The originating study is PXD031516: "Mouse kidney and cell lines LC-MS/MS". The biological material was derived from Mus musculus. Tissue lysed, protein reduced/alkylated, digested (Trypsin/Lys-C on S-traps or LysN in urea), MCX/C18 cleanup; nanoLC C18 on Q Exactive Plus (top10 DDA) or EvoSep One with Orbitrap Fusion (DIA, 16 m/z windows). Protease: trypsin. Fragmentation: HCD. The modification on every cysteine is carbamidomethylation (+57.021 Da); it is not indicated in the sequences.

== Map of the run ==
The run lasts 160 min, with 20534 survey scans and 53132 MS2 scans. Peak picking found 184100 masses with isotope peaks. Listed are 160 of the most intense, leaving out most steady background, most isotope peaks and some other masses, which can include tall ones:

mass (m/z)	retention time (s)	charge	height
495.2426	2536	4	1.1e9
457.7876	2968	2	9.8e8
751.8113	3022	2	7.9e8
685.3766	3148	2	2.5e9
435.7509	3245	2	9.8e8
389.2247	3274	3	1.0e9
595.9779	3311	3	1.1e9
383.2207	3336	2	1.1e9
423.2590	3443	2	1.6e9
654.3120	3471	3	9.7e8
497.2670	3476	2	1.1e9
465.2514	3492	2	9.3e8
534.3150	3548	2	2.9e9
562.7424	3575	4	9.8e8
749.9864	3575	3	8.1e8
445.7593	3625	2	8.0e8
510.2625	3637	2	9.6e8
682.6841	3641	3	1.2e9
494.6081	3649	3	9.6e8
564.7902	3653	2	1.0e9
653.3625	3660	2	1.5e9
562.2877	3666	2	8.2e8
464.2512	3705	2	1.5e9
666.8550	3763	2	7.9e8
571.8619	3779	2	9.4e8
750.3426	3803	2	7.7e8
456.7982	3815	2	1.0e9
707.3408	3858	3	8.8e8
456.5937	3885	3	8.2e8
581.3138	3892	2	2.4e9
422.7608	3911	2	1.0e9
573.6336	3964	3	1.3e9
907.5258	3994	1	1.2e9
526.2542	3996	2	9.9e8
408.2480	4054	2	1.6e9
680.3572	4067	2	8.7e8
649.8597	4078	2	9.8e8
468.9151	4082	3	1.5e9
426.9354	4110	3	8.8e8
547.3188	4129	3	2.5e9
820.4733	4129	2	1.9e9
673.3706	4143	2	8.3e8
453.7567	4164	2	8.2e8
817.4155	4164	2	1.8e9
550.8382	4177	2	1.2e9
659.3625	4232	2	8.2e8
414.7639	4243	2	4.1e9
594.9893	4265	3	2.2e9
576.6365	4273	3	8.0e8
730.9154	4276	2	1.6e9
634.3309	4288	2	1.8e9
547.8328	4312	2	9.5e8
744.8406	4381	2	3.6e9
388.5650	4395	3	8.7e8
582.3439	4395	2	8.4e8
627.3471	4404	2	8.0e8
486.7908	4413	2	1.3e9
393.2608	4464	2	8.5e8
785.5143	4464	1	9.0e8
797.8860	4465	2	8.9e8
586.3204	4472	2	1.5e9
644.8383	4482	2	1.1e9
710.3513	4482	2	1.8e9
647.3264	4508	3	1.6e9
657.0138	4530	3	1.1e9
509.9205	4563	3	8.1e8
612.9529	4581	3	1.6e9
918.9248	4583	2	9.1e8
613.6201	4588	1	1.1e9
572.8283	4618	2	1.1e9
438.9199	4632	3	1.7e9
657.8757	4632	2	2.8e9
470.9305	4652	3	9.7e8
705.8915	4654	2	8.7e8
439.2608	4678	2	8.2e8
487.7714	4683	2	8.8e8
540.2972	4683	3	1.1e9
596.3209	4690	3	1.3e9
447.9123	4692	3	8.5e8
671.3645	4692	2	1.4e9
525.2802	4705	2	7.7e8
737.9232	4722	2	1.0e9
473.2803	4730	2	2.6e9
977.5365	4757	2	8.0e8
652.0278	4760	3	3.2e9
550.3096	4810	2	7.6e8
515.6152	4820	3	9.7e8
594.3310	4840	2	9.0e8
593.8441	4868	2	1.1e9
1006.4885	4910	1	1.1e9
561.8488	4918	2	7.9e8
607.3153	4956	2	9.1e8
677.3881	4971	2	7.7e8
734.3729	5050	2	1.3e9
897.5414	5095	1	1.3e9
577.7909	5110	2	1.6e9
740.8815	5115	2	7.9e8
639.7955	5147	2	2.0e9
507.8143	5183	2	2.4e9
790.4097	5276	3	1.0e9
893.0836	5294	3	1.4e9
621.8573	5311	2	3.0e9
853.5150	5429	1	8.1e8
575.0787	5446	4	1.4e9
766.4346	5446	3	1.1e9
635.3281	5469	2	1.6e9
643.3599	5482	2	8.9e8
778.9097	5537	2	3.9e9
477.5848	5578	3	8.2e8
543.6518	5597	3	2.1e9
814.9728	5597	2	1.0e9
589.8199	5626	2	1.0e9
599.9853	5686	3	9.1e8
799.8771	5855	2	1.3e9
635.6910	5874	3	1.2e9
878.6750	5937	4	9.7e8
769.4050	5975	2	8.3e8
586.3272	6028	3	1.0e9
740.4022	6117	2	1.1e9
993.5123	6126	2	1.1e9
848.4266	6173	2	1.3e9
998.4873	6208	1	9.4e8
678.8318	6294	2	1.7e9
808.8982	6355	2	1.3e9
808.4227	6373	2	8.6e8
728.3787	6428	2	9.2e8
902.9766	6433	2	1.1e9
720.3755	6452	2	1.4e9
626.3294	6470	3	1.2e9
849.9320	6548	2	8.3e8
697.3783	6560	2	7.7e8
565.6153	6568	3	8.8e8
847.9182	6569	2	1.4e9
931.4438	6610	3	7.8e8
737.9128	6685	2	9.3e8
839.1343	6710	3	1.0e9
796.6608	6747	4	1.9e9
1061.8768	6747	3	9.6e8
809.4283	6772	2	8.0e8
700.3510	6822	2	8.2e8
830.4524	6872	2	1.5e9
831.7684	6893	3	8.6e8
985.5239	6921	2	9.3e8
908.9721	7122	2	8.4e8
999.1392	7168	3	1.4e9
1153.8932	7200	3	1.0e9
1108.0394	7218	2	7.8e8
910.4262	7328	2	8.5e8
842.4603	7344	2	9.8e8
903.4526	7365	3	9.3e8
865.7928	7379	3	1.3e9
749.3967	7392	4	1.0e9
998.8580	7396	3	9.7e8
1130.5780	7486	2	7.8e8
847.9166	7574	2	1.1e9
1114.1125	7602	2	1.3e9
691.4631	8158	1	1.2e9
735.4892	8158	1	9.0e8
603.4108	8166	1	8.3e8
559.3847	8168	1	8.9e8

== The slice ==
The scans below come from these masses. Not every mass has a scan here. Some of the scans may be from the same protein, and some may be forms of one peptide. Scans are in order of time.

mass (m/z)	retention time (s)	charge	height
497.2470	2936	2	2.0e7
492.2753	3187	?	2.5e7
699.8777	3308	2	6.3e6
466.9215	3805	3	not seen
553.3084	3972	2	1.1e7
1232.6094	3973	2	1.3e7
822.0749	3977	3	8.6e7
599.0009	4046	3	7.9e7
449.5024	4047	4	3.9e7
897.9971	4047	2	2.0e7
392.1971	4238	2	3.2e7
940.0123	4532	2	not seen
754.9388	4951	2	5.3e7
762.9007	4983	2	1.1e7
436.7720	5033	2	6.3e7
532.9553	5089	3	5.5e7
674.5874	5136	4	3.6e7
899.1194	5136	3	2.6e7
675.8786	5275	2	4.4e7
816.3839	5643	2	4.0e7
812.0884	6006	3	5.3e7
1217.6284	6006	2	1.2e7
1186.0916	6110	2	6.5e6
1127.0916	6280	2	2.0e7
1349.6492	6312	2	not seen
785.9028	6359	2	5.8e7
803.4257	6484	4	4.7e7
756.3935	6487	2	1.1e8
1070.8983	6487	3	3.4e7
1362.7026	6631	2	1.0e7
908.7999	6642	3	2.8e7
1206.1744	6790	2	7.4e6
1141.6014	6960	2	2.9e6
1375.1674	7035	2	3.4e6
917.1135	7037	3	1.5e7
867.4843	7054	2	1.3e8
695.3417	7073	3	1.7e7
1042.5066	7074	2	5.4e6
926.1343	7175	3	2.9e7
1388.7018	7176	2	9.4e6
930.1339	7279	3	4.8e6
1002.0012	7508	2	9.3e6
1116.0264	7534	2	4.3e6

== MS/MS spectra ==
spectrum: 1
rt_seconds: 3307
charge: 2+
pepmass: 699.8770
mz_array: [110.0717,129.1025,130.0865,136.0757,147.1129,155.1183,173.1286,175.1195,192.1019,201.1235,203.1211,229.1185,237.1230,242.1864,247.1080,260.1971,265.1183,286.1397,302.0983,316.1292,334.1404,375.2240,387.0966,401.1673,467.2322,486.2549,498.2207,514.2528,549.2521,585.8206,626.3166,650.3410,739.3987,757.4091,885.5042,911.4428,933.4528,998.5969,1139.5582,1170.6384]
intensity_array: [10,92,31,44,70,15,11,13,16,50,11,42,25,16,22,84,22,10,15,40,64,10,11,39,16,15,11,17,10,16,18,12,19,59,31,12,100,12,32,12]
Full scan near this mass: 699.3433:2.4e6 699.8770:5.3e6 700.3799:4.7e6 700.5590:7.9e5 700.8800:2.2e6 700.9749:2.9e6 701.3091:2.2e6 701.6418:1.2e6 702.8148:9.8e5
Explained peaks:
147.1129  y1
260.1971  y2
375.2240  y3
757.4091  y7
885.5042  y8
998.5969  y9
1170.6384  y11
585.8206  y11(2+)
650.3410  y12(2+)
229.1185  b2
286.1397  b3
401.1673  b4
514.2528  b5
911.4428  b9
1139.5582  b11
129.1025  y1-H2O
130.0865  y1-NH3
242.1864  y2-H2O
739.3987  y7-H2O
201.1235  a2
486.2549  a5
302.0983  int. EGD
Candidates, best first:
  VEGDLKGPDIDIK (medium)
  VEGDIKGPEVDIK (very low)
  VEGDLKGPEVDIK (very low)
Source protein: AHNAK nucleoprotein (Ahnak, E9Q616), if the peptide is right

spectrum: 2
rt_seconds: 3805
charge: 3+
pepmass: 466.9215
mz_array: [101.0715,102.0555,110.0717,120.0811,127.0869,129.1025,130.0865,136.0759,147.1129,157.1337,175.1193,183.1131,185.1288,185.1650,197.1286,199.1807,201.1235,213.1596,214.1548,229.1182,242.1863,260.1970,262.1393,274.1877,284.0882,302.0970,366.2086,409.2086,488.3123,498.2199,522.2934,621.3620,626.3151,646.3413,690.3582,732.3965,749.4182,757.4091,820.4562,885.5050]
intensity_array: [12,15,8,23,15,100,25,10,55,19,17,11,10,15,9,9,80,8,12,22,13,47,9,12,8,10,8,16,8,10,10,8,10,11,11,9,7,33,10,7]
Explained peaks:
147.1129  y1
260.1970  y2
488.3123  y4
757.4091  y7
885.5050  y8
229.1182  b2
129.1025  y1-H2O
130.0865  y1-NH3
242.1863  y2-H2O
201.1235  a2
284.0882  int. EGD-H2O
302.0970  int. EGD
102.0555  immonium E
Candidates, best first:
  VEGDLKGPDIDIK (fairly high)
  VEGDIKGPEVDIK (very low)
Source protein: AHNAK nucleoprotein (Ahnak, E9Q616)

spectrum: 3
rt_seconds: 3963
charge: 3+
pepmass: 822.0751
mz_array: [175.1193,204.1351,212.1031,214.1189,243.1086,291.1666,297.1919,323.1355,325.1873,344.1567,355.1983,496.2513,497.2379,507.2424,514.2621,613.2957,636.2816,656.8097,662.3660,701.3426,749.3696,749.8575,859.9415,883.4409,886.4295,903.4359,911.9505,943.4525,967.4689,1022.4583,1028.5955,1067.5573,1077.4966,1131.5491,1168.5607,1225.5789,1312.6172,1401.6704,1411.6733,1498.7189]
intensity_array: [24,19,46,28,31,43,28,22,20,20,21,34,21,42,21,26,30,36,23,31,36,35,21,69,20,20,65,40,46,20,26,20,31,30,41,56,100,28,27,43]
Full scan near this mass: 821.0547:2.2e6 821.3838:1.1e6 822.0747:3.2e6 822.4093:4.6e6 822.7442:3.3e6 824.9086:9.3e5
Explained peaks:
204.1351  y2
291.1666  y3
507.2424  y5
636.2816  y6
749.3696  y7
886.4295  y8
943.4525  y9
1168.5607  y11
1225.5789  y12
613.2957  y12(2+)
1312.6172  y13
656.8097  y13(2+)
1411.6733  y14
1498.7189  y15
749.8575  y15(2+)
883.4409  y18(2+)
911.9505  y19(2+)
243.1086  b3
344.1567  b4
514.2621  b6
903.4359  y19-NH3(2+)
967.4689  y20-NH3(2+)
496.2513  b6-H2O
497.2379  b6-NH3
212.1031  int. GPG
325.1873  int. GPGL
355.1983  int. PGLS
Candidates, best first:
  GGQTGLQGPGLSVSGPQGHLESESGK (high)
Source protein: AHNAK nucleoprotein (Ahnak, E9Q616)

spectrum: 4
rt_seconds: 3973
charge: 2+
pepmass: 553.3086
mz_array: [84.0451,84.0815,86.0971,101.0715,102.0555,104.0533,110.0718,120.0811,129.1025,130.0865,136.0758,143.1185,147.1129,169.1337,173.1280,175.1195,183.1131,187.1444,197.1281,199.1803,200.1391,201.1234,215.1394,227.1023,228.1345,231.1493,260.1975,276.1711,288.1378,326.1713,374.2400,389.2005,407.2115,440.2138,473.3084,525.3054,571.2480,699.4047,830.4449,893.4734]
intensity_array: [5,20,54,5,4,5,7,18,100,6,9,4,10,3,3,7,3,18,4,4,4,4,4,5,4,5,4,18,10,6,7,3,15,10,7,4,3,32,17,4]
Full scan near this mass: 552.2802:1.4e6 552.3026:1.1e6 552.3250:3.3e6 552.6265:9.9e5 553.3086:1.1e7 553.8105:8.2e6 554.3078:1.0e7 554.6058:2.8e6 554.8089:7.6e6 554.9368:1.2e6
Explained peaks:
147.1129  y1
260.1975  y2
374.2400  y3
473.3084  y4
699.4047  y6
830.4449  y7
276.1711  b2
407.2115  b3
129.1025  y1-H2O
130.0865  y1-NH3
389.2005  b3-H2O
200.1391  int. NI-CO
227.1023  int. PE
228.1345  int. NI
326.1713  int. PEV
440.2138  int. PEVN
84.0451  immonium E-H2O
84.0815  immonium K-NH3
86.0971  immonium L/I
102.0555  immonium E
104.0533  immonium M
120.0811  immonium F
Candidates, best first:
  FKMPEVNIK (high)
Source protein: AHNAK nucleoprotein (Ahnak, E9Q616)

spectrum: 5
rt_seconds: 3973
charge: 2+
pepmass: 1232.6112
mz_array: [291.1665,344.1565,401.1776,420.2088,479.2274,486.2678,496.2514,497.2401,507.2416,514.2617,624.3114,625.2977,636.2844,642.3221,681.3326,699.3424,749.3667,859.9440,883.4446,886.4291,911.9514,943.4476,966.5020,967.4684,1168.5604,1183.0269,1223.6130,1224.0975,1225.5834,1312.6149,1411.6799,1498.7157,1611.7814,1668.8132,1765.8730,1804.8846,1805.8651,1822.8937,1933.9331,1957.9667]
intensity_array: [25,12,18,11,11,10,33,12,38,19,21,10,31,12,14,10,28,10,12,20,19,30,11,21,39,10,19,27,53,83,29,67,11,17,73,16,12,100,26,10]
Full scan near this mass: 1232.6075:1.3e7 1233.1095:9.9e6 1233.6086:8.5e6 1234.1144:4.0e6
The same neutral mass as scan 3, in a different charge state and at about the same time. The peaks in common include scan 3's y9, y11, y12, y13, y14, y15, y18(2+) and y19(2+).
Explained peaks:
291.1665  y3
420.2088  y4
507.2416  y5
636.2844  y6
749.3667  y7
886.4291  y8
943.4476  y9
1168.5604  y11
1225.5834  y12
1312.6149  y13
1411.6799  y14
1498.7157  y15
1668.8132  y17
1765.8730  y18
883.4446  y18(2+)
1822.8937  y19
911.9514  y19(2+)
344.1565  b4
401.1776  b5
514.2617  b6
642.3221  b7
699.3424  b8
966.5020  b11
1957.9667  b21
1804.8846  y19-H2O
1805.8651  y19-NH3
1933.9331  y20-NH3
967.4684  y20-NH3(2+)
496.2514  b6-H2O
497.2401  b6-NH3
624.3114  b7-H2O
625.2977  b7-NH3
681.3326  b8-H2O
486.2678  a6
1223.6130  parent-H2O(2+)
1224.0975  parent-NH3(2+)
Candidates, best first:
  GGQTGLQGPGLSVSGPQGHLESESGK (high)
Source protein: AHNAK nucleoprotein (Ahnak, E9Q616)

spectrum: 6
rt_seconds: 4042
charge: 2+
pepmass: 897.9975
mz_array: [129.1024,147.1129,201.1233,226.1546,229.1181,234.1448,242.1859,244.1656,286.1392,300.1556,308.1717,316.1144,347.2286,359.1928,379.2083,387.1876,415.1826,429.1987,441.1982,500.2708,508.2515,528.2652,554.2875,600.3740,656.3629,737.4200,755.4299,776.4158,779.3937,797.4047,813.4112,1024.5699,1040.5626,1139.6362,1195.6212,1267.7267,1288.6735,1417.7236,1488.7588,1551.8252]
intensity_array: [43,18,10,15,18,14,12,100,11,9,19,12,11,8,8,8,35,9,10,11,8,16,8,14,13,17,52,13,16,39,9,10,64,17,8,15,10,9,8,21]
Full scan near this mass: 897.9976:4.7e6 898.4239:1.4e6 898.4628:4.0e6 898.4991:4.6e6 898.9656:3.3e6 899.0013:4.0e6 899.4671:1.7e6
Explained peaks:
147.1129  y1
244.1656  y2
359.1928  y3
600.3740  y5
1040.5626  y9
1139.6362  y10
1267.7267  y11
229.1181  b2
286.1392  b3
415.1826  b4
528.2652  b5
656.3629  b6
755.4299  b7
1195.6212  b11
1551.8252  b14
776.4158  b14(2+)
129.1024  y1-H2O
226.1546  y2-H2O
737.4200  b7-H2O
201.1233  a2
387.1876  a4
500.2708  a5
242.1859  int. IK
300.1556  int. GEI
316.1144  int. EGE
429.1987  int. EGEI
441.1982  int. PEVD
Candidates, best first:
  VEGEIKVPEVDIKDPK (high)
Source protein: AHNAK nucleoprotein (Ahnak, E9Q616)
Probable second peptide in the scan: LGHAETDEQLQNIISK/2 at m/z 898.46, with y2 234.1448, b3 308.1717, y3 347.2286, b4 379.2083, b5 508.2515, y11 1288.6735, y12 1417.7236, y13 1488.7588

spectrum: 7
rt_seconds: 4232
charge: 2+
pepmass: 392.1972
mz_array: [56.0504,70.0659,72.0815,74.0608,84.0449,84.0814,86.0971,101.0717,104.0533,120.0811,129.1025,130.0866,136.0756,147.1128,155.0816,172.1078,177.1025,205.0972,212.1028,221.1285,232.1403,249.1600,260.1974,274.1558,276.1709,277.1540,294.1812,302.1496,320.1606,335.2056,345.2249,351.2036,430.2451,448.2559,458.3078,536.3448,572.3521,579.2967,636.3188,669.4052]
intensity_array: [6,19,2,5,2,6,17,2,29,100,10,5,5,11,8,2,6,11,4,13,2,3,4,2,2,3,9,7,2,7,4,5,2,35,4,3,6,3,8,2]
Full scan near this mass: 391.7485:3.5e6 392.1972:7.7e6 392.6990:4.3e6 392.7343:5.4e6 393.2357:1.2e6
Explained peaks:
147.1128  y1
294.1812  y2
351.2036  y3
448.2559  y4
579.2967  y5
636.3188  y6
205.0972  b2
129.1025  y1-H2O
130.0866  y1-NH3
276.1709  y2-H2O
277.1540  y2-NH3
430.2451  y4-H2O
177.1025  a2
155.0816  int. PG
302.1496  int. PGF
70.0659  immonium P
84.0814  immonium K-NH3
104.0533  immonium M
120.0811  immonium F
Candidates, best first:
  FGMPGFK (high)
Source protein: AHNAK nucleoprotein (Ahnak, E9Q616)
Probable second peptide in the scan: LPNLLGR/2 at m/z 391.75, with y2 232.1403, y3 345.2249, y4 458.3078, y5 572.3521, y6 669.4052

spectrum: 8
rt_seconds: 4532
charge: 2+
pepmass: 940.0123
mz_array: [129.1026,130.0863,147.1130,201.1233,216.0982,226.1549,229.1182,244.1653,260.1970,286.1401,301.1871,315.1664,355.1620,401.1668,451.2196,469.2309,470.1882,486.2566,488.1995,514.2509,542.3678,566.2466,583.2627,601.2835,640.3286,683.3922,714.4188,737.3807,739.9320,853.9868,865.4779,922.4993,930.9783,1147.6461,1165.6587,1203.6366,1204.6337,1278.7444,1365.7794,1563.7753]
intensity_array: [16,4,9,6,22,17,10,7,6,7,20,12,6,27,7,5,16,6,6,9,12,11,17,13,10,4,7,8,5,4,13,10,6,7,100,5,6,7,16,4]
Explained peaks:
147.1130  y1
244.1653  y2
301.1871  y3
542.3678  y5
714.4188  y7
1165.6587  y11
1278.7444  y12
1365.7794  y13
683.3922  y13(2+)
739.9320  y14(2+)
853.9868  y16(2+)
286.1401  b3
401.1668  b4
514.2509  b5
601.2835  b6
129.1026  y1-H2O
130.0863  y1-NH3
226.1549  y2-H2O
1147.6461  y11-H2O
486.2566  a5
201.1233  int. IS
229.1182  int. DL
640.3286  int. PEGDLK
Candidates, best first:
  GDLDISIPKPEGDLKGPK (high)
Source protein: AHNAK nucleoprotein (Ahnak, E9Q616)

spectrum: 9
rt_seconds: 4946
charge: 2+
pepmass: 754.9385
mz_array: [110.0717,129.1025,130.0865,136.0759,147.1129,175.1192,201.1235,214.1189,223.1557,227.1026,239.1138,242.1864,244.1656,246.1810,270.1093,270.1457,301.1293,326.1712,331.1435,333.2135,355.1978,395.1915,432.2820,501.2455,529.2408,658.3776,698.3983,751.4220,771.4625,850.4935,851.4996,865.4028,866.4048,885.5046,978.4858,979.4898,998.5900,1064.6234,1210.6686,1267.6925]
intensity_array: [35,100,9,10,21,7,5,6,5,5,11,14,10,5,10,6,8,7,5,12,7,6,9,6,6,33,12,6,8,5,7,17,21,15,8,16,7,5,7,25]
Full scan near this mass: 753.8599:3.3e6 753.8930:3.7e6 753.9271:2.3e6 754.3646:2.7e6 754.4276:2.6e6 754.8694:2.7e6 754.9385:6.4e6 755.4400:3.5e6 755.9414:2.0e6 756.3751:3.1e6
Explained peaks:
147.1129  y1
246.1810  y2
333.2135  y3
432.2820  y4
658.3776  y6
771.4625  y7
885.5046  y8
998.5900  y9
1210.6686  y11
1267.6925  y12
698.3983  y13(2+)
242.1864  b2
851.4996  b8
129.1025  y1-H2O
130.0865  y1-NH3
270.1093  int. GPD
326.1712  int. PDI
Candidates, best first:
  LKGPDINLPEVSVK (high)
Source protein: AHNAK nucleoprotein (Ahnak, E9Q616)

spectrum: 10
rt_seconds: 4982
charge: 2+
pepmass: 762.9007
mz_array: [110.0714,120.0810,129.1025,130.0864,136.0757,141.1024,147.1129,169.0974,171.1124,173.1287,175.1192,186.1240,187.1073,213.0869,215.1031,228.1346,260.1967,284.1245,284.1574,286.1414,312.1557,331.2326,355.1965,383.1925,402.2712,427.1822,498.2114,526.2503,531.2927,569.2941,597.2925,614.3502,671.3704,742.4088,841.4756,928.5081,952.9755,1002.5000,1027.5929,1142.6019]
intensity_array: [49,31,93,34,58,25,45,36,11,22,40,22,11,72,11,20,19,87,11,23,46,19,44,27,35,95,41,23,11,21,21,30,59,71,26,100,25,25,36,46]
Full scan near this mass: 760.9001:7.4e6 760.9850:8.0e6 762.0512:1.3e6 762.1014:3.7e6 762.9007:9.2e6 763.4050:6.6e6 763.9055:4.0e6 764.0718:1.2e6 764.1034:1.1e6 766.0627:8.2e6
Explained peaks:
147.1129  y1
260.1967  y2
331.2326  y3
402.2712  y4
614.3502  y6
671.3704  y7
742.4088  y8
841.4756  y9
928.5081  y10
1142.6019  y12
169.0974  b2
284.1245  b3
383.1925  b4
597.2925  b6
129.1025  y1-H2O
130.0864  y1-NH3
141.1024  a2
355.1965  a4
569.2941  a6
171.1124  int. VA
187.1073  int. VS
213.0869  int. PD
215.1031  int. DV
228.1346  int. VAG
312.1557  int. PDV
427.1822  int. PDVD
526.2503  int. PDVDV
Candidates, best first:
  APDVDVSVAGPDAALK (high)
Source protein: AHNAK nucleoprotein (Ahnak, E9Q616)

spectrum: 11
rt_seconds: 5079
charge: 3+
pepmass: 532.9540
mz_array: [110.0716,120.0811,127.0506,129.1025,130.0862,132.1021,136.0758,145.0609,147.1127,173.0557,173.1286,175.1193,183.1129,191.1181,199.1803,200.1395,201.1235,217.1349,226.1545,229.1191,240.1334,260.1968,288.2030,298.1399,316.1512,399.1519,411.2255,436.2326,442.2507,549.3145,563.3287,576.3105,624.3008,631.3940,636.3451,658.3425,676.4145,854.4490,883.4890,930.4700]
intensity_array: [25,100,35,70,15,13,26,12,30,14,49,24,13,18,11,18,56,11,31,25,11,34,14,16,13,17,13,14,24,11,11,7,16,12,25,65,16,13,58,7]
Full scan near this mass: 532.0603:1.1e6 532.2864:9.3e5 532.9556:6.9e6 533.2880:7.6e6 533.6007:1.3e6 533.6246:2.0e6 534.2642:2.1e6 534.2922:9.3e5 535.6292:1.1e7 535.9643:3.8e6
Compared with scan 8, this peptide measures about 282.17 Da lighter. Recurring here: scan 8's y1. Shifted by that mass: scan 8's y5 to 260.1968 (y2 here), y11 to 883.4890 (y8 here).
Explained peaks:
147.1127  y1
260.1968  y2
658.3425  y6
883.4890  y8
442.2507  y8(2+)
173.0557  b2
129.1025  y1-H2O
130.0862  y1-NH3
145.0609  a2
298.1399  int. DIS-H2O
316.1512  int. DIS
399.1519  int. PEGD
624.3008  int. PKPEGD
Candidates, best first:
  GDLDISIPKPEGDLK (fairly high)
Source protein: AHNAK nucleoprotein (Ahnak, E9Q616)

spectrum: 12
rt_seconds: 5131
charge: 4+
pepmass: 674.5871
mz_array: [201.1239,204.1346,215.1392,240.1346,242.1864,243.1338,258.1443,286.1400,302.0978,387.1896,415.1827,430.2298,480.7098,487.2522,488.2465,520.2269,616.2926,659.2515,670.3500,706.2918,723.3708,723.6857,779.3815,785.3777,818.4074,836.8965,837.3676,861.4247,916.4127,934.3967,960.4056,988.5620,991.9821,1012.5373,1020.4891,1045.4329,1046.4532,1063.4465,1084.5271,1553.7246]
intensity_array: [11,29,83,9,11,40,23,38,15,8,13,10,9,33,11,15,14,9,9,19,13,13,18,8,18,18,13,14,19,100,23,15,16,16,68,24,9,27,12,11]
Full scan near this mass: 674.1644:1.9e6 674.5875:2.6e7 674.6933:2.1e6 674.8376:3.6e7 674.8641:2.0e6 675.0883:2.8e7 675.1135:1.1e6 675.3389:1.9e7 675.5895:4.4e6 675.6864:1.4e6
Explained peaks:
204.1346  y2
430.2298  y4
487.2522  y5
616.2926  y6
670.3500  y12(2+)
779.3815  y14(2+)
836.8965  y15(2+)
991.9821  y18(2+)
1020.4891  y19(2+)
1084.5271  y20(2+)
723.3708  y20(3+)
818.4074  y23(3+)
861.4247  y24(3+)
243.1338  b2
415.1827  b4
215.1392  a2
387.1896  a4
242.1864  int. LK
286.1400  int. GDL
302.0978  int. EGD
Candidates, best first:
  LEGDLKGPNVDMSRPDIEIEGPEGK (high)
Source protein: AHNAK nucleoprotein (Ahnak, E9Q616)

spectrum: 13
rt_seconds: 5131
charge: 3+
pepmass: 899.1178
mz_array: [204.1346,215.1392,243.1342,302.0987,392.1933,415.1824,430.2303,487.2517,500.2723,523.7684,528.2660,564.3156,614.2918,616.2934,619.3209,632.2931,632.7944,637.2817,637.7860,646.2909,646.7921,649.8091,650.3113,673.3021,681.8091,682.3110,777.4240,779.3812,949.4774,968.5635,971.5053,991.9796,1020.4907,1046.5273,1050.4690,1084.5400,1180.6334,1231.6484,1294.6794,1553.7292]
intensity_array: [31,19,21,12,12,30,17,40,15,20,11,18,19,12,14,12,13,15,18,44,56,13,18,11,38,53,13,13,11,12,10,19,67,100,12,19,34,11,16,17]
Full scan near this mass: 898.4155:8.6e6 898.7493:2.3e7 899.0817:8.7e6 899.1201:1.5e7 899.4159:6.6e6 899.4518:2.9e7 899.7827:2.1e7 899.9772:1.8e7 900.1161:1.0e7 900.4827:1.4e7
The same neutral mass as scan 12, in a different charge state and at about the same time. Recurring here: scan 12's y2, y4, y5, y6, y14(2+), y18(2+), y19(2+) and y20(2+).
Explained peaks:
204.1346  y2
430.2303  y4
487.2517  y5
616.2934  y6
971.5053  y9
779.3812  y14(2+)
991.9796  y18(2+)
1020.4907  y19(2+)
1084.5400  y20(2+)
243.1342  b2
415.1824  b4
528.2660  b5
215.1392  a2
500.2723  a5
302.0987  int. EGD
Candidates, best first:
  LEGDLKGPNVDMSRPDIEIEGPEGK (fairly high)
Source protein: AHNAK nucleoprotein (Ahnak, E9Q616)

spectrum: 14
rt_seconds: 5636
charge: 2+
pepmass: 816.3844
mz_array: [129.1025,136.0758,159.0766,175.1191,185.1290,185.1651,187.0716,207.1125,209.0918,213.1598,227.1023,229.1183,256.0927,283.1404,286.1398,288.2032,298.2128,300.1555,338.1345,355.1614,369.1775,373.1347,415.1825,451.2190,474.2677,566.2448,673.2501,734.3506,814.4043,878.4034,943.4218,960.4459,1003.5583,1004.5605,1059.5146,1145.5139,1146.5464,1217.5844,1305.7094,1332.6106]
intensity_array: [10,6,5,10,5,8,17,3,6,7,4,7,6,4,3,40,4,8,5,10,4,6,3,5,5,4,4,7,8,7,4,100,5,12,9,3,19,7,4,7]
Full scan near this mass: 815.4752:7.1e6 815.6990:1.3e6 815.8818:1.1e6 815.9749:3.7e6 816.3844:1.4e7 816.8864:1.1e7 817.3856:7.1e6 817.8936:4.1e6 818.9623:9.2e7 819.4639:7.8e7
Explained peaks:
175.1191  y1
288.2032  y2
474.2677  y4
734.3506  y6
960.4459  y8
1059.5146  y9
1146.5464  y10
1217.5844  y11
1332.6106  y12
187.0716  b2
300.1555  b3
415.1825  b4
943.4218  y8-NH3
159.0766  a2
209.0918  int. PE-H2O
227.1023  int. PE
229.1183  int. ID
673.2501  int. PEMEAD
Candidates, best first:
  GEIDASVPEMEADLR (high)
Source protein: AHNAK nucleoprotein (Ahnak, E9Q616)

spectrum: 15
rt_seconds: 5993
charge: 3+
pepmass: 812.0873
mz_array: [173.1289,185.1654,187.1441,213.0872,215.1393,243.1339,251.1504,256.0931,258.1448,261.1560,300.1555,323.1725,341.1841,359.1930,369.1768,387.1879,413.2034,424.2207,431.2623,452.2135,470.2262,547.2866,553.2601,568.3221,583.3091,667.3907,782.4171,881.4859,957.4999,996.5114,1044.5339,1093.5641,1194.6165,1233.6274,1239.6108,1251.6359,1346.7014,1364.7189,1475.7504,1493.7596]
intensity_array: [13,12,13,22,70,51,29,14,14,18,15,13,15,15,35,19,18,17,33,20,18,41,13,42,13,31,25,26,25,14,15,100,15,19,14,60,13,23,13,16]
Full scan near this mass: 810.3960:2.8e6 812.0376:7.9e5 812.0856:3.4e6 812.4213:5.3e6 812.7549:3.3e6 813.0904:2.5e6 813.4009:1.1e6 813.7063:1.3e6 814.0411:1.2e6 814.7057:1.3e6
Explained peaks:
261.1560  y3
431.2623  y5
568.3221  y6
667.3907  y7
782.4171  y8
881.4859  y9
996.5114  y10
1093.5641  y11
547.2866  y11(2+)
1194.6165  y12
1251.6359  y13
1364.7189  y14
1493.7596  y15
243.1339  b2
300.1555  b3
387.1879  b4
1233.6274  y13-H2O
1346.7014  y14-H2O
1475.7504  y15-H2O
369.1768  b4-H2O
583.3091  b6-H2O
215.1393  a2
359.1930  a4
213.0872  int. PD
258.1448  int. GSI
341.1841  int. GPSV
413.2034  int. PSVE
Candidates, best first:
  IEGSITGPSVEIGTPDVDVHGLGGK (high)
Source protein: AHNAK nucleoprotein (Ahnak, E9Q616)

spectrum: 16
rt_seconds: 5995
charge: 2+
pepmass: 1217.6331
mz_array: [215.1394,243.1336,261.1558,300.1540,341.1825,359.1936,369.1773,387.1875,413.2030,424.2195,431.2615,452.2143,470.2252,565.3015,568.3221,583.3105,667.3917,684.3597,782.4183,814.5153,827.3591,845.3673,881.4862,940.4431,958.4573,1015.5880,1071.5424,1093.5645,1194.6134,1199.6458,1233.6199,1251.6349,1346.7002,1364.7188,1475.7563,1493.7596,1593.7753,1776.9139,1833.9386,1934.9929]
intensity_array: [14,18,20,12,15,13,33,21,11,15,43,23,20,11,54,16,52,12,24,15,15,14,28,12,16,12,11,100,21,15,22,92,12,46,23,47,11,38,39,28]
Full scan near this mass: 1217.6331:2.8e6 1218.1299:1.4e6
Same neutral mass as scan 15, in a different charge state and at about the same time. Shared peaks include scan 15's y7, y8, y9, y11, y12, y13, y14 and y15.
Explained peaks:
261.1558  y3
431.2615  y5
568.3221  y6
667.3917  y7
782.4183  y8
881.4862  y9
1093.5645  y11
1194.6134  y12
1251.6349  y13
1364.7188  y14
1493.7596  y15
1776.9139  y18
1833.9386  y19
1934.9929  y20
243.1336  b2
300.1540  b3
387.1875  b4
1233.6199  y13-H2O
1346.7002  y14-H2O
1475.7563  y15-H2O
369.1773  b4-H2O
583.3105  b6-H2O
215.1394  a2
359.1936  a4
341.1825  int. GPSV
413.2030  int. PSVE
Candidates, best first:
  IEGSITGPSVEIGTPDVDVHGLGGK (high)
Source protein: AHNAK nucleoprotein (Ahnak, E9Q616)

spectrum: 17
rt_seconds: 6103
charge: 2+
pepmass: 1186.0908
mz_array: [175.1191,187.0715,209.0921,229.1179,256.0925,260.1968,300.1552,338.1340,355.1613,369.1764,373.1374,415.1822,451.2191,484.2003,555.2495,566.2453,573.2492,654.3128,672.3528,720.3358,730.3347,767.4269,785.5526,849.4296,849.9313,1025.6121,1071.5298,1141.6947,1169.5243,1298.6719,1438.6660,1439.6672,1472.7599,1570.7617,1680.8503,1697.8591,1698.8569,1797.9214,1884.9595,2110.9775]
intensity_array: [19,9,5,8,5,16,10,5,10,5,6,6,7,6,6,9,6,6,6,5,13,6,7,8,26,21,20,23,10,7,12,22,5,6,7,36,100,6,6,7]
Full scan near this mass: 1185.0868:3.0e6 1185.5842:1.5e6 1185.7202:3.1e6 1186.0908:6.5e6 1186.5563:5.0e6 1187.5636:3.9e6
Explained peaks:
260.1968  y2
1025.6121  y9
1697.8591  y15
849.4296  y15(2+)
187.0715  b2
300.1552  b3
415.1822  b4
573.2492  b6
654.3128  b7-H2O
849.9313  y15(2+) 13C
1698.8569  y15 13C
Candidates, best first:
  GEIDASVPEMEADLRGPQVDIK at M+2 (fairly high)
Source protein: AHNAK nucleoprotein (Ahnak, E9Q616)

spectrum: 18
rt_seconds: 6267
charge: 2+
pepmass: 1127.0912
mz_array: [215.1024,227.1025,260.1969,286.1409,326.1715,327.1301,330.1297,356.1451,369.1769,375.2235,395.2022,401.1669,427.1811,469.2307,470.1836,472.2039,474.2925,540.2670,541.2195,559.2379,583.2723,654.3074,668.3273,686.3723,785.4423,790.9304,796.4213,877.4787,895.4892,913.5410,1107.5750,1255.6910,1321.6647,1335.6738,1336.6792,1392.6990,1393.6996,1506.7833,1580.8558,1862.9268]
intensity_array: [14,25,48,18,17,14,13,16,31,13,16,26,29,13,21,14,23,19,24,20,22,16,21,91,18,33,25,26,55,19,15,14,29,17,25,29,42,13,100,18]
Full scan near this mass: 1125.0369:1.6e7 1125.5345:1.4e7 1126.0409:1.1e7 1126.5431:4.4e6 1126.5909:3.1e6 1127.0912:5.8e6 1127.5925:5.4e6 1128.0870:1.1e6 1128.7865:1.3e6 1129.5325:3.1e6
Explained peaks:
260.1969  y2
375.2235  y3
474.2925  y4
686.3723  y6
785.4423  y7
913.5410  y8
1255.6910  y12
1580.8558  y15
790.9304  y15(2+)
286.1409  b3
401.1669  b4
472.2039  b5
559.2379  b6
654.3074  b7-H2O
215.1024  int. DV
227.1025  int. PE
326.1715  int. PEV
330.1297  int. DVD
427.1811  int. PDVD
540.2670  int. PDVDI
Candidates, best first:
  ADVDASLPEVEGGVKVPDVDIK at M+1 (high)
Source protein: AHNAK nucleoprotein (Ahnak, E9Q616)

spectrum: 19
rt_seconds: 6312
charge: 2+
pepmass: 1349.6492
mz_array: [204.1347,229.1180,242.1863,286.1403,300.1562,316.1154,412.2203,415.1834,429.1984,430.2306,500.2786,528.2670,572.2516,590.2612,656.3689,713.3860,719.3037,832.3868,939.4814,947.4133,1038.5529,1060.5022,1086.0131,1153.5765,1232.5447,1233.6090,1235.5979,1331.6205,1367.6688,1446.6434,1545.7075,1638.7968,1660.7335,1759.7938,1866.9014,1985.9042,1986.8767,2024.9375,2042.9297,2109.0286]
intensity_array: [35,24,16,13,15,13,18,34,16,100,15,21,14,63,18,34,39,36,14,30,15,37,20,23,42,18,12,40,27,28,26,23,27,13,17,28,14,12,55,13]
Explained peaks:
204.1347  y2
430.2306  y4
590.2612  y5
719.3037  y6
832.3868  y7
947.4133  y8
1060.5022  y9
1232.5447  y11
1331.6205  y12
1446.6434  y13
1545.7075  y14
1660.7335  y15
1759.7938  y16
1985.9042  y18
2042.9297  y19
1086.0131  y20(2+)
1235.5979  y23(2+)
229.1180  b2
286.1403  b3
415.1834  b4
528.2670  b5
656.3689  b6
713.3860  b7
939.4814  b9
1038.5529  b10
1153.5765  b11
1367.6688  b13
1638.7968  b16
1866.9014  b18
2109.0286  b20
412.2203  y4-H2O
572.2516  y5-H2O
2024.9375  y19-H2O
242.1863  int. LK
300.1562  int. GEL
316.1154  int. EGE
429.1984  int. EGEL
Candidates, best first:
  VEGELKGPEVDVDVGDIDIECPEGK (high)
Source protein: AHNAK nucleoprotein (Ahnak, E9Q616)

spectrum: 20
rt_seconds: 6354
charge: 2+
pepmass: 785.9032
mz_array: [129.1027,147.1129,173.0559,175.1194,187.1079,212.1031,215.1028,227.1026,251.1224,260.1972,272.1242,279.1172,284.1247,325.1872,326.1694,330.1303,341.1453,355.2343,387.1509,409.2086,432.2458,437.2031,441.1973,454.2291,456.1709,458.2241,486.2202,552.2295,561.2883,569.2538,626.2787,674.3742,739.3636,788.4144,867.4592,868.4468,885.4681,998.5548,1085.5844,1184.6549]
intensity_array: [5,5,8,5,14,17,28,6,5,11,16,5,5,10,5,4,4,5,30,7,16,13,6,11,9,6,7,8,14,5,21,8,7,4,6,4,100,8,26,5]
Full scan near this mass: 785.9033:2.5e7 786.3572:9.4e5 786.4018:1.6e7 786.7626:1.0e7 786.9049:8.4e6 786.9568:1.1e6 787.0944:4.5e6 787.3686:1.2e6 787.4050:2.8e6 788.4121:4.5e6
Explained peaks:
147.1129  y1
260.1972  y2
432.2458  y4
561.2883  y5
674.3742  y6
788.4144  y7
885.4681  y8
998.5548  y9
1085.5844  y10
1184.6549  y11
173.0559  b2
272.1242  b3
387.1509  b4
486.2202  b5
129.1027  y1-H2O
867.4592  y8-H2O
868.4468  y8-NH3
458.2241  a5
187.1079  int. VS
212.1031  int. PN
215.1028  int. DV
325.1872  int. IPN
330.1303  int. DVD
454.2291  int. PNIE
626.2787  int. PNIEGD
Candidates, best first:
  GDVDVSIPNIEGDLK (high)
Source protein: AHNAK nucleoprotein (Ahnak, E9Q616)

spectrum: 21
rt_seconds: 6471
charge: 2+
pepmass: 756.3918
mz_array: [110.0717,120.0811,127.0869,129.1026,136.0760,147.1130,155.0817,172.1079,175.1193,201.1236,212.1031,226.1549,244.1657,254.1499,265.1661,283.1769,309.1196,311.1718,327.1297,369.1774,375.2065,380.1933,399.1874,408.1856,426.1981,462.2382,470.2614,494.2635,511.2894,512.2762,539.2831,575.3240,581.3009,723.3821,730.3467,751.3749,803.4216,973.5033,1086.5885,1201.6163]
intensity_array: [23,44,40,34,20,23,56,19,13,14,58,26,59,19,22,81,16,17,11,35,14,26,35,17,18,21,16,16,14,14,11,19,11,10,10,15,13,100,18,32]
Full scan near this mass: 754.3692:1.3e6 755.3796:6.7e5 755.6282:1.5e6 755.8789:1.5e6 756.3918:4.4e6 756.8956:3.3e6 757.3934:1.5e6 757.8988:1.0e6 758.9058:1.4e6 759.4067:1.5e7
Explained peaks:
147.1130  y1
244.1657  y2
375.2065  y3
462.2382  y4
575.3240  y5
973.5033  y9
1086.5885  y10
1201.6163  y11
155.0817  b2
212.1031  b3
311.1718  b4
426.1981  b5
539.2831  b6
129.1026  y1-H2O
226.1549  y2-H2O
408.1856  b5-H2O
127.0869  a2
283.1769  a4
511.2894  a6
201.1236  int. LS
254.1499  int. PGV
369.1774  int. PGVD
399.1874  int. PSVD
Candidates, best first:
  GPGVDLPSVDLSMPK (high)
Source protein: AHNAK nucleoprotein (Ahnak, E9Q616)

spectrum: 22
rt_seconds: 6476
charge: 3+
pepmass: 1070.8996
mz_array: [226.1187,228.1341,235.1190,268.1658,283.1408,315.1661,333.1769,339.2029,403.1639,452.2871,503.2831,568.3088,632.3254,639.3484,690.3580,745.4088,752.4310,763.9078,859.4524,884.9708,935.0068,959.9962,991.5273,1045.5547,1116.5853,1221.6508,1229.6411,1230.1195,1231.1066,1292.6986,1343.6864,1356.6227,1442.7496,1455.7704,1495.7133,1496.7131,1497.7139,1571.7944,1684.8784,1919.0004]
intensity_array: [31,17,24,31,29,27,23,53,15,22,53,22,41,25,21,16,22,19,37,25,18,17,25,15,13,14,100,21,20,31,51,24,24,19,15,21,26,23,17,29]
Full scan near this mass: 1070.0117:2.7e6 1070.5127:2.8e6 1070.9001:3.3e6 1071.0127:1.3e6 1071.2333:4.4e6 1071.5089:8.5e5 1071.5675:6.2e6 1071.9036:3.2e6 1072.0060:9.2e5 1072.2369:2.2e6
Explained peaks:
333.1769  y3
503.2831  y5
632.3254  y6
745.4088  y7
859.4524  y8
1045.5547  y10
1229.6411  y12
1343.6864  y13
1442.7496  y14
1571.7944  y15
1684.8784  y16
1919.0004  y18
959.9962  y18(2+)
1230.1195  y24(2+)
1455.7704  y29(2+)
568.3088  b6
639.3484  b7
752.4310  b8
1221.6508  b13
1292.6986  b14
763.9078  b16(2+)
884.9708  b18(2+)
991.5273  b20(2+)
315.1661  y3-H2O
283.1408  b3-H2O
228.1341  int. NI
235.1190  int. PH
268.1658  int. PGL
339.2029  int. PGLA
452.2871  int. PGLAI
690.3580  int. PHLEVN
Candidates, best first:
  GDKPGLAIGGNIQAPHLEVNPSSVNIEGLEGK (high)
Source protein: AHNAK nucleoprotein (Ahnak, E9Q616)

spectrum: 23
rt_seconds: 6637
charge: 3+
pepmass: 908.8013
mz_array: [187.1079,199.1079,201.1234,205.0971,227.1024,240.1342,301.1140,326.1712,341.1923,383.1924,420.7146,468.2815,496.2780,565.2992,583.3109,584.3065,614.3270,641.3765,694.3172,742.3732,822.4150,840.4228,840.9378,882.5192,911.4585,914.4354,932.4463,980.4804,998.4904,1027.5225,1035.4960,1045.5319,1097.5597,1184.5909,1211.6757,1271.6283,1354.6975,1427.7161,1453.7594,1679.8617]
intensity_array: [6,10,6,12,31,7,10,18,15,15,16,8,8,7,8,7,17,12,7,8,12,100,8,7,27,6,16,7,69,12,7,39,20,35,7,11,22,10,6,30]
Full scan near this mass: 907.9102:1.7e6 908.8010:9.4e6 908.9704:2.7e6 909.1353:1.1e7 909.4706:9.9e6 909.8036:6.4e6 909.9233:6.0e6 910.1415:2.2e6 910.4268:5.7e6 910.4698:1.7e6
Explained peaks:
341.1923  y3
614.3270  y6
840.4228  y8
420.7146  y8(2+)
911.4585  y9
998.4904  y10
1097.5597  y11
1184.5909  y12
1354.6975  y14
1453.7594  y15
1679.8617  y17
205.0971  b2
932.4463  b10
1045.5319  b11
1271.6283  b13
1427.7161  b15
822.4150  y8-H2O
980.4804  y10-H2O
914.4354  b10-H2O
1027.5225  b11-H2O
187.1079  int. VS
199.1079  int. PE-CO
201.1234  int. LS
227.1024  int. PE
301.1140  int. DGQ
326.1712  int. PEV
383.1924  int. PEVG
496.2780  int. PEVGL
583.3109  int. PEVGLS
Candidates, best first:
  FGVSAGLDGQIPEVGLSVSAPESSVGHK (fairly high)
Source protein: AHNAK nucleoprotein (Ahnak, E9Q616)

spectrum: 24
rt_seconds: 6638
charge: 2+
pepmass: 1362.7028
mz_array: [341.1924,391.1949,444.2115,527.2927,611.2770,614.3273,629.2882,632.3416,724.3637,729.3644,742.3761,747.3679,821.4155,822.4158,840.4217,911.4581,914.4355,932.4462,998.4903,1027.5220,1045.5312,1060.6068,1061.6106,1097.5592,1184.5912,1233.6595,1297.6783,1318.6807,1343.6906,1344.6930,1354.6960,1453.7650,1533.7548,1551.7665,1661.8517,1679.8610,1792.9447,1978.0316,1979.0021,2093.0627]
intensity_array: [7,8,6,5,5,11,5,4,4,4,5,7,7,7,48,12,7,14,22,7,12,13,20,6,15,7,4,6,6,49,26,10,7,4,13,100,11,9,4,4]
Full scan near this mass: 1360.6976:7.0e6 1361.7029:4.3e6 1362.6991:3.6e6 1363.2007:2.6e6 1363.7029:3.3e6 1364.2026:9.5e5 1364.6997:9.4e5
Same neutral mass as scan 23, in a different charge state and at about the same time. The peaks in common include that scan's y8, y9, y10, y11, y12, y14, y15 and y17.
Explained peaks:
341.1924  y3
527.2927  y5
614.3273  y6
840.4217  y8
911.4581  y9
998.4903  y10
1097.5592  y11
1184.5912  y12
1297.6783  y13
1354.6960  y14
1453.7650  y15
1679.8610  y17
1792.9447  y18
1978.0316  y20
2093.0627  y21
391.1949  b4
632.3416  b7
747.3679  b8
932.4462  b10
1045.5312  b11
822.4158  y8-H2O
1661.8517  y17-H2O
914.4355  b10-H2O
1027.5220  b11-H2O
Candidates, best first:
  FGVSAGLDGQIPEVGLSVSAPESSVGHK (high)
Source protein: AHNAK nucleoprotein (Ahnak, E9Q616)

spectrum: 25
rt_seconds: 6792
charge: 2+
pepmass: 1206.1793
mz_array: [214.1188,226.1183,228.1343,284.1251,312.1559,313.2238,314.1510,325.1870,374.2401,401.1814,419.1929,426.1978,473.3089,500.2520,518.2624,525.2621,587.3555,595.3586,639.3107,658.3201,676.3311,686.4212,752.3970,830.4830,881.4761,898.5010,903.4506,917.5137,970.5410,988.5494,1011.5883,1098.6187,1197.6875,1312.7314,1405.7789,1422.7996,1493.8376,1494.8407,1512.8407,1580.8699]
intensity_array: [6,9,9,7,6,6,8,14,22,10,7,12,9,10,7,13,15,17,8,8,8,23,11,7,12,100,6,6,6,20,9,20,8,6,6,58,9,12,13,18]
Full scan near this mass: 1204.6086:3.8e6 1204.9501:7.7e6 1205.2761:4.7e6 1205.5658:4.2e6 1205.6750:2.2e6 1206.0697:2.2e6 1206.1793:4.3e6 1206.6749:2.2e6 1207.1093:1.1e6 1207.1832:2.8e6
Explained peaks:
374.2401  y3
473.3089  y4
587.3555  y5
686.4212  y6
898.5010  y8
1011.5883  y9
1098.6187  y10
1197.6875  y11
1422.7996  y13
1493.8376  y14
1580.8699  y15
313.2238  b3
830.4830  b8
917.5137  b9
988.5494  b10
1312.7314  b13
1512.8407  b15
881.4761  y8-NH3
1405.7789  y13-NH3
970.5410  b10-H2O
1494.8407  b15-H2O
214.1188  int. VN
226.1183  int. PQ
228.1343  int. QV
312.1559  int. PDV
325.1870  int. PQV
419.1929  int. PSFS
426.1978  int. PDVN
518.2624  int. PSFSV
639.3107  int. PDVNVN
Candidates, best first:
  IKAPSFSVSAPQVSIPDVNVNLK at M+1 (high)
Source protein: AHNAK nucleoprotein (Ahnak, E9Q616)

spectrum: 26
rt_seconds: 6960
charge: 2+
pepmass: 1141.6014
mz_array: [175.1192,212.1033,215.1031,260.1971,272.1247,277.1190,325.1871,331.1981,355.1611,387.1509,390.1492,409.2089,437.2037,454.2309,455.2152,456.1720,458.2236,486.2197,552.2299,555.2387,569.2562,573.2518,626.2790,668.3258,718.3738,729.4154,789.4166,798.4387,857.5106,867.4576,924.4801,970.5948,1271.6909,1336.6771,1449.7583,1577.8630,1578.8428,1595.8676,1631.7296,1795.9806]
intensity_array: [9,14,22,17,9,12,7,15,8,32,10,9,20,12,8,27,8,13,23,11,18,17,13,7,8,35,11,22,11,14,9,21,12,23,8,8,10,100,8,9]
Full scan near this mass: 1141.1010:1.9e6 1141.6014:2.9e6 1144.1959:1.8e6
Explained peaks:
260.1971  y2
729.4154  y7
857.5106  y8
970.5948  y9
1271.6909  y12
1595.8676  y15
798.4387  y15(2+)
1795.9806  y17
272.1247  b3
387.1509  b4
486.2197  b5
573.2518  b6
1577.8630  y15-H2O
1578.8428  y15-NH3
555.2387  b6-H2O
668.3258  b7-H2O
458.2236  a5
212.1033  int. PN
215.1031  int. DV
325.1871  int. IPN
454.2309  int. PNIE
626.2790  int. PNIEGD
Candidates, best first:
  GDVDVSIPNIEGDLKGPSLDIK at M+1 (fairly high)
Source protein: AHNAK nucleoprotein (Ahnak, E9Q616)

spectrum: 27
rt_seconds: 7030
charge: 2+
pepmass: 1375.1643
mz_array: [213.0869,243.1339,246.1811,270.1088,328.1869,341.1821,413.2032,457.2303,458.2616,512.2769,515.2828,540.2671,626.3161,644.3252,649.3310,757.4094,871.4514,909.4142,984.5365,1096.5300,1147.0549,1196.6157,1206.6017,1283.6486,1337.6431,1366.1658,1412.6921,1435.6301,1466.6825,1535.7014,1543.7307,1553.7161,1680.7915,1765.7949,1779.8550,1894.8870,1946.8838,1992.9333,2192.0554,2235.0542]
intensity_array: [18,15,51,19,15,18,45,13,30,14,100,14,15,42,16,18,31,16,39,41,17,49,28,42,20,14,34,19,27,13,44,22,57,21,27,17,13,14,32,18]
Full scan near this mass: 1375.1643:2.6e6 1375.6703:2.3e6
Explained peaks:
246.1811  y2
458.2616  y4
515.2828  y5
644.3252  y6
757.4094  y7
871.4514  y8
984.5365  y9
1196.6157  y11
1283.6486  y12
1412.6921  y13
1543.7307  y14
1680.7915  y15
1779.8550  y16
1894.8870  y17
2192.0554  y20
1096.5300  y20(2+)
1147.0549  y21(2+)
328.1869  b3
457.2303  b4
1206.6017  b11
1337.6431  b12
1466.6825  b13
1553.7161  b14
1765.7949  b16
1992.9333  b18
2235.0542  b20
626.3161  y6-H2O
540.2671  b5-H2O
1535.7014  b14-H2O
1366.1658  parent-H2O(2+)
213.0869  int. PD
243.1339  int. LE
270.1088  int. GPD
413.2032  int. PSLD
649.3310  int. PSLDVH
Candidates, best first:
  VDLETPSLDVHMESPDINIEGPDVK (high)
Source protein: AHNAK nucleoprotein (Ahnak, E9Q616)

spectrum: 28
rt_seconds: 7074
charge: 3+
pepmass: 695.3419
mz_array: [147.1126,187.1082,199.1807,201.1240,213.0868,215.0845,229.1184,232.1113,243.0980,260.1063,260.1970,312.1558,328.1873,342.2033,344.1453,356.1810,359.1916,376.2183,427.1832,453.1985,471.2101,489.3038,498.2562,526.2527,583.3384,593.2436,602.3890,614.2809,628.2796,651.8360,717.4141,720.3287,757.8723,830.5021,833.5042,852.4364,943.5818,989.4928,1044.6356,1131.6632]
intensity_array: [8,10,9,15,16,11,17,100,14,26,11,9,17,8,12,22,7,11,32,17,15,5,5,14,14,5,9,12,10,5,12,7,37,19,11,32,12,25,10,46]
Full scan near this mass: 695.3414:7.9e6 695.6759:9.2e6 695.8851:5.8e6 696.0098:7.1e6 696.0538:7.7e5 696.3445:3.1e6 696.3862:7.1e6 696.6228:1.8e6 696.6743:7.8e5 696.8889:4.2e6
Explained peaks:
147.1126  y1
260.1970  y2
583.3384  y4
852.4364  y7
989.4928  y8
651.8360  y11(2+)
757.8723  y13(2+)
243.0980  b2
356.1810  b3
471.2101  b4
453.1985  b4-H2O
328.1873  a3
312.1558  int. DVP
344.1453  int. DID
427.1832  int. DVPD
526.2527  int. PDVDV
Candidates, best first:
  (fo)-VDIDVPDVDVHGPDWHLK (fairly high)
Source protein: AHNAK nucleoprotein (Ahnak, E9Q616)

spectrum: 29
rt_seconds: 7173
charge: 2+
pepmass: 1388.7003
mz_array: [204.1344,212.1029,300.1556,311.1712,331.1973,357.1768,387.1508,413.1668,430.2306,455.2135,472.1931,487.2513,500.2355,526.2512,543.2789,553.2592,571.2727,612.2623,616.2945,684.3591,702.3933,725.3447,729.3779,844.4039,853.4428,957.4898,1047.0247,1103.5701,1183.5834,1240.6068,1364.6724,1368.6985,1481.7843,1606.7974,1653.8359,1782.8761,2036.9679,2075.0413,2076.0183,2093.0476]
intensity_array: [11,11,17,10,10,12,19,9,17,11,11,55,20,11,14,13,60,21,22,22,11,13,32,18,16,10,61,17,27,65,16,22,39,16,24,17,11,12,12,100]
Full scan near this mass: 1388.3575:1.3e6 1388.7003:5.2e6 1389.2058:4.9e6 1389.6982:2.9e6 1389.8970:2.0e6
Explained peaks:
204.1344  y2
430.2306  y4
487.2513  y5
616.2945  y6
729.3779  y7
844.4039  y8
957.4898  y9
1183.5834  y11
1240.6068  y12
1368.6985  y13
1481.7843  y14
1653.8359  y16
1782.8761  y17
2093.0476  y20
1047.0247  y20(2+)
1103.5701  y21(2+)
387.1508  b4
500.2355  b5
571.2727  b6
684.3591  b7
2075.0413  y20-H2O
2076.0183  y20-NH3
553.2592  b6-H2O
543.2789  a6
212.1029  int. PN
300.1556  int. DLA
311.1712  int. PNV
413.1668  int. EGPE
455.2135  int. PEID
612.2623  int. PNVEGD
Candidates, best first:
  GDVDLALPNVEGDLKGPEIDIEGPEGK (high)
Source protein: AHNAK nucleoprotein (Ahnak, E9Q616)

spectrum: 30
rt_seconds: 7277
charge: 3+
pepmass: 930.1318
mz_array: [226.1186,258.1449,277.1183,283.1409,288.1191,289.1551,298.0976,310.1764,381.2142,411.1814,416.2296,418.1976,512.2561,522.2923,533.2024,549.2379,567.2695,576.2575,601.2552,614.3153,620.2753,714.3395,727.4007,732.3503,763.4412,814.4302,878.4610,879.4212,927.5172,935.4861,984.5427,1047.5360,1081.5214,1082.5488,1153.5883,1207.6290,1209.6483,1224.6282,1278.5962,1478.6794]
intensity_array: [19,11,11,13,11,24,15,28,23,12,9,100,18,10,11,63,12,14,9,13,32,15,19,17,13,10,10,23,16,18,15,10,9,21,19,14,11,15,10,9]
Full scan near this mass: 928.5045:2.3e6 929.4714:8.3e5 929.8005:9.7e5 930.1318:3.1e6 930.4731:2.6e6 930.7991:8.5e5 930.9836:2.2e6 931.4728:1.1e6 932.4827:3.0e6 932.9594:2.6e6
Explained peaks: none made
Candidates, best first: unidentified

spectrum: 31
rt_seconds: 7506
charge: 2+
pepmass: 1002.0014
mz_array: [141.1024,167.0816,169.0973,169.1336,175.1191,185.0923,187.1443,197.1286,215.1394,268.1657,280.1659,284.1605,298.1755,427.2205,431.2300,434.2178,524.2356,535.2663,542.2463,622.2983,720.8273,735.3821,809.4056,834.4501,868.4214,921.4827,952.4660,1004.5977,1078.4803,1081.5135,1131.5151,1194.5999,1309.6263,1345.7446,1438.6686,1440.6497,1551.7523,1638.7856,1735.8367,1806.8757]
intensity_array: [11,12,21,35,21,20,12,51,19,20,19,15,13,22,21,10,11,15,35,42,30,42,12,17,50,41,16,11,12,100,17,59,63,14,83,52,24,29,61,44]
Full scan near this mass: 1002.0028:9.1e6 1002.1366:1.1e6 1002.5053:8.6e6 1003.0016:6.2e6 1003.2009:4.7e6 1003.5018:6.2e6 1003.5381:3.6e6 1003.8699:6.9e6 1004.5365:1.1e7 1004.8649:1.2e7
Explained peaks:
175.1191  y1
434.2178  y3
535.2663  y4
622.2983  y5
735.3821  y6
834.4501  y7
921.4827  y8
1081.5135  y9
1194.5999  y10
1309.6263  y11
1438.6686  y12
1551.7523  y13
1638.7856  y14
1735.8367  y15
868.4214  y15(2+)
1806.8757  y16
952.4660  y17(2+)
197.1286  b2
268.1657  b3
809.4056  b8
169.1336  a2
141.1024  int. PA-CO
167.0816  int. PS-H2O
169.0973  int. PA
185.0923  int. PS
280.1659  int. PSI-H2O
298.1755  int. PSI
427.2205  int. PSIE
542.2463  int. PSIED
Candidates, best first:
  VPAPSIEDICSVLSTVCR (high)
Source protein: Replication factor C subunit 3 (Rfc3, Q8R323)

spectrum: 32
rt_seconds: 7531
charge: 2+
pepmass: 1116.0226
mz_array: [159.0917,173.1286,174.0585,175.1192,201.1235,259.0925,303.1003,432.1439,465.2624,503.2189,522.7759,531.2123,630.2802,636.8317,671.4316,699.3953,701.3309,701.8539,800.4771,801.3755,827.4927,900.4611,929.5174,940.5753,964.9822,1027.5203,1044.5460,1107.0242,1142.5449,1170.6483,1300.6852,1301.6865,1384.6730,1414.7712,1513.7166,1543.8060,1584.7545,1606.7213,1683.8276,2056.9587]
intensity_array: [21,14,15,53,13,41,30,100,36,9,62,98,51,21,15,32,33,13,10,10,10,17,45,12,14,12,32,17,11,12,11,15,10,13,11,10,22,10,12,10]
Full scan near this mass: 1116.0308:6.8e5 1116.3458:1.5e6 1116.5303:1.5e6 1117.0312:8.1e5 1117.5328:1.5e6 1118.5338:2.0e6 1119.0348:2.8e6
Explained peaks:
175.1192  y1
671.4316  y5
800.4771  y6
929.5174  y7
1044.5460  y8
636.8317  y10(2+)
900.4611  y15(2+)
964.9822  y16(2+)
174.0585  b1
303.1003  b2
432.1439  b3
531.2123  b4
630.2802  b5
1027.5203  y8-NH3
1142.5449  y9-NH3
1384.6730  y11-NH3
1513.7166  y12-NH3
1584.7545  y13-NH3
1683.8276  y14-NH3
503.2189  a4
1107.0242  parent-H2O(2+)
259.0925  int. EE
Candidates, best first:
  (ac)-MEEVVAEELDDEEQLVRR (fairly high)
Source protein: Deubiquitinase OTUD6B (Otud6b, Q8K2H2)

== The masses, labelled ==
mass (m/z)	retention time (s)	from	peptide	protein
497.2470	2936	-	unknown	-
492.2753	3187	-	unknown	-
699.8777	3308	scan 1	VEGDLKGPDIDIK (uncertain)	Ahnak, if the peptide is right
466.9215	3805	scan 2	VEGDLKGPDIDIK	Ahnak
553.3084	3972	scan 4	FKMPEVNIK	Ahnak
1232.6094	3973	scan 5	GGQTGLQGPGLSVSGPQGHLESESGK	Ahnak
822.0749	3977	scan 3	GGQTGLQGPGLSVSGPQGHLESESGK	Ahnak
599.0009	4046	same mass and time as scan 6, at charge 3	VEGEIKVPEVDIKDPK	Ahnak
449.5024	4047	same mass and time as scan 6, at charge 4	VEGEIKVPEVDIKDPK	Ahnak
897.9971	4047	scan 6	VEGEIKVPEVDIKDPK	Ahnak
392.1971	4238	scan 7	FGMPGFK	Ahnak
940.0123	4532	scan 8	GDLDISIPKPEGDLKGPK	Ahnak
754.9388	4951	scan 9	LKGPDINLPEVSVK	Ahnak
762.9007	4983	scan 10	APDVDVSVAGPDAALK	Ahnak
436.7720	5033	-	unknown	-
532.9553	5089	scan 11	GDLDISIPKPEGDLK	Ahnak
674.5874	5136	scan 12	LEGDLKGPNVDMSRPDIEIEGPEGK	Ahnak
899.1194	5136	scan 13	LEGDLKGPNVDMSRPDIEIEGPEGK	Ahnak
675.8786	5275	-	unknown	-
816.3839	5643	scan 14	GEIDASVPEMEADLR	Ahnak
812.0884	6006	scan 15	IEGSITGPSVEIGTPDVDVHGLGGK	Ahnak
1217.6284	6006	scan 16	IEGSITGPSVEIGTPDVDVHGLGGK	Ahnak
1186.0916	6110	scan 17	GEIDASVPEMEADLRGPQVDIK at M+2	Ahnak
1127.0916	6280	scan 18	ADVDASLPEVEGGVKVPDVDIK at M+1	Ahnak
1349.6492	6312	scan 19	VEGELKGPEVDVDVGDIDIECPEGK	Ahnak
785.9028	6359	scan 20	GDVDVSIPNIEGDLK	Ahnak
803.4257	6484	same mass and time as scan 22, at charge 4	GDKPGLAIGGNIQAPHLEVNPSSVNIEGLEGK	Ahnak
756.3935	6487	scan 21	GPGVDLPSVDLSMPK	Ahnak
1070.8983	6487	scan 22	GDKPGLAIGGNIQAPHLEVNPSSVNIEGLEGK	Ahnak
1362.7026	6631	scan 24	FGVSAGLDGQIPEVGLSVSAPESSVGHK	Ahnak
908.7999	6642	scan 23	FGVSAGLDGQIPEVGLSVSAPESSVGHK	Ahnak
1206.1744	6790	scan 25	IKAPSFSVSAPQVSIPDVNVNLK at M+1	Ahnak
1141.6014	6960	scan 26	GDVDVSIPNIEGDLKGPSLDIK at M+1	Ahnak
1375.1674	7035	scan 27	VDLETPSLDVHMESPDINIEGPDVK	Ahnak
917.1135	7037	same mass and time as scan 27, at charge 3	VDLETPSLDVHMESPDINIEGPDVK	Ahnak
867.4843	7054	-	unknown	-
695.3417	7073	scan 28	(fo)-VDIDVPDVDVHGPDWHLK	Ahnak
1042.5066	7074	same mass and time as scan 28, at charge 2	(fo)-VDIDVPDVDVHGPDWHLK	Ahnak
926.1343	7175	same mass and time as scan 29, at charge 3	GDVDLALPNVEGDLKGPEIDIEGPEGK	Ahnak
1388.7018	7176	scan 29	GDVDLALPNVEGDLKGPEIDIEGPEGK	Ahnak
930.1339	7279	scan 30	unknown	-
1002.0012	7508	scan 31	VPAPSIEDICSVLSTVCR	Rfc3
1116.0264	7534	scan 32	(ac)-MEEVVAEELDDEEQLVRR	Otud6b

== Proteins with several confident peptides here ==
- Scans 2, 3, 4, 5, 6, 7, 8, 9, 10, 11, 12, 13, 14, 15, 16, 17, 18, 19, 20, 21, 22, 23, 24, 25, 26, 27, 28 and 29: 24 peptides of AHNAK nucleoprotein (Ahnak, E9Q616). These scans cover residues 316-375, 410-434, 681-694, 884-890, 1343-1355, 1462-1483, 1723-1747, 1909-1930, 2395-2419, 2606-2623, 2935-2943, 2963-2984, 3552-3567, 4253-4279, 4313-4330, 4727-4751, 4837-4852, 4962-4984, 5062-5076 and 5403-5428 of its 5656 residues. Scan 1 may belong here too.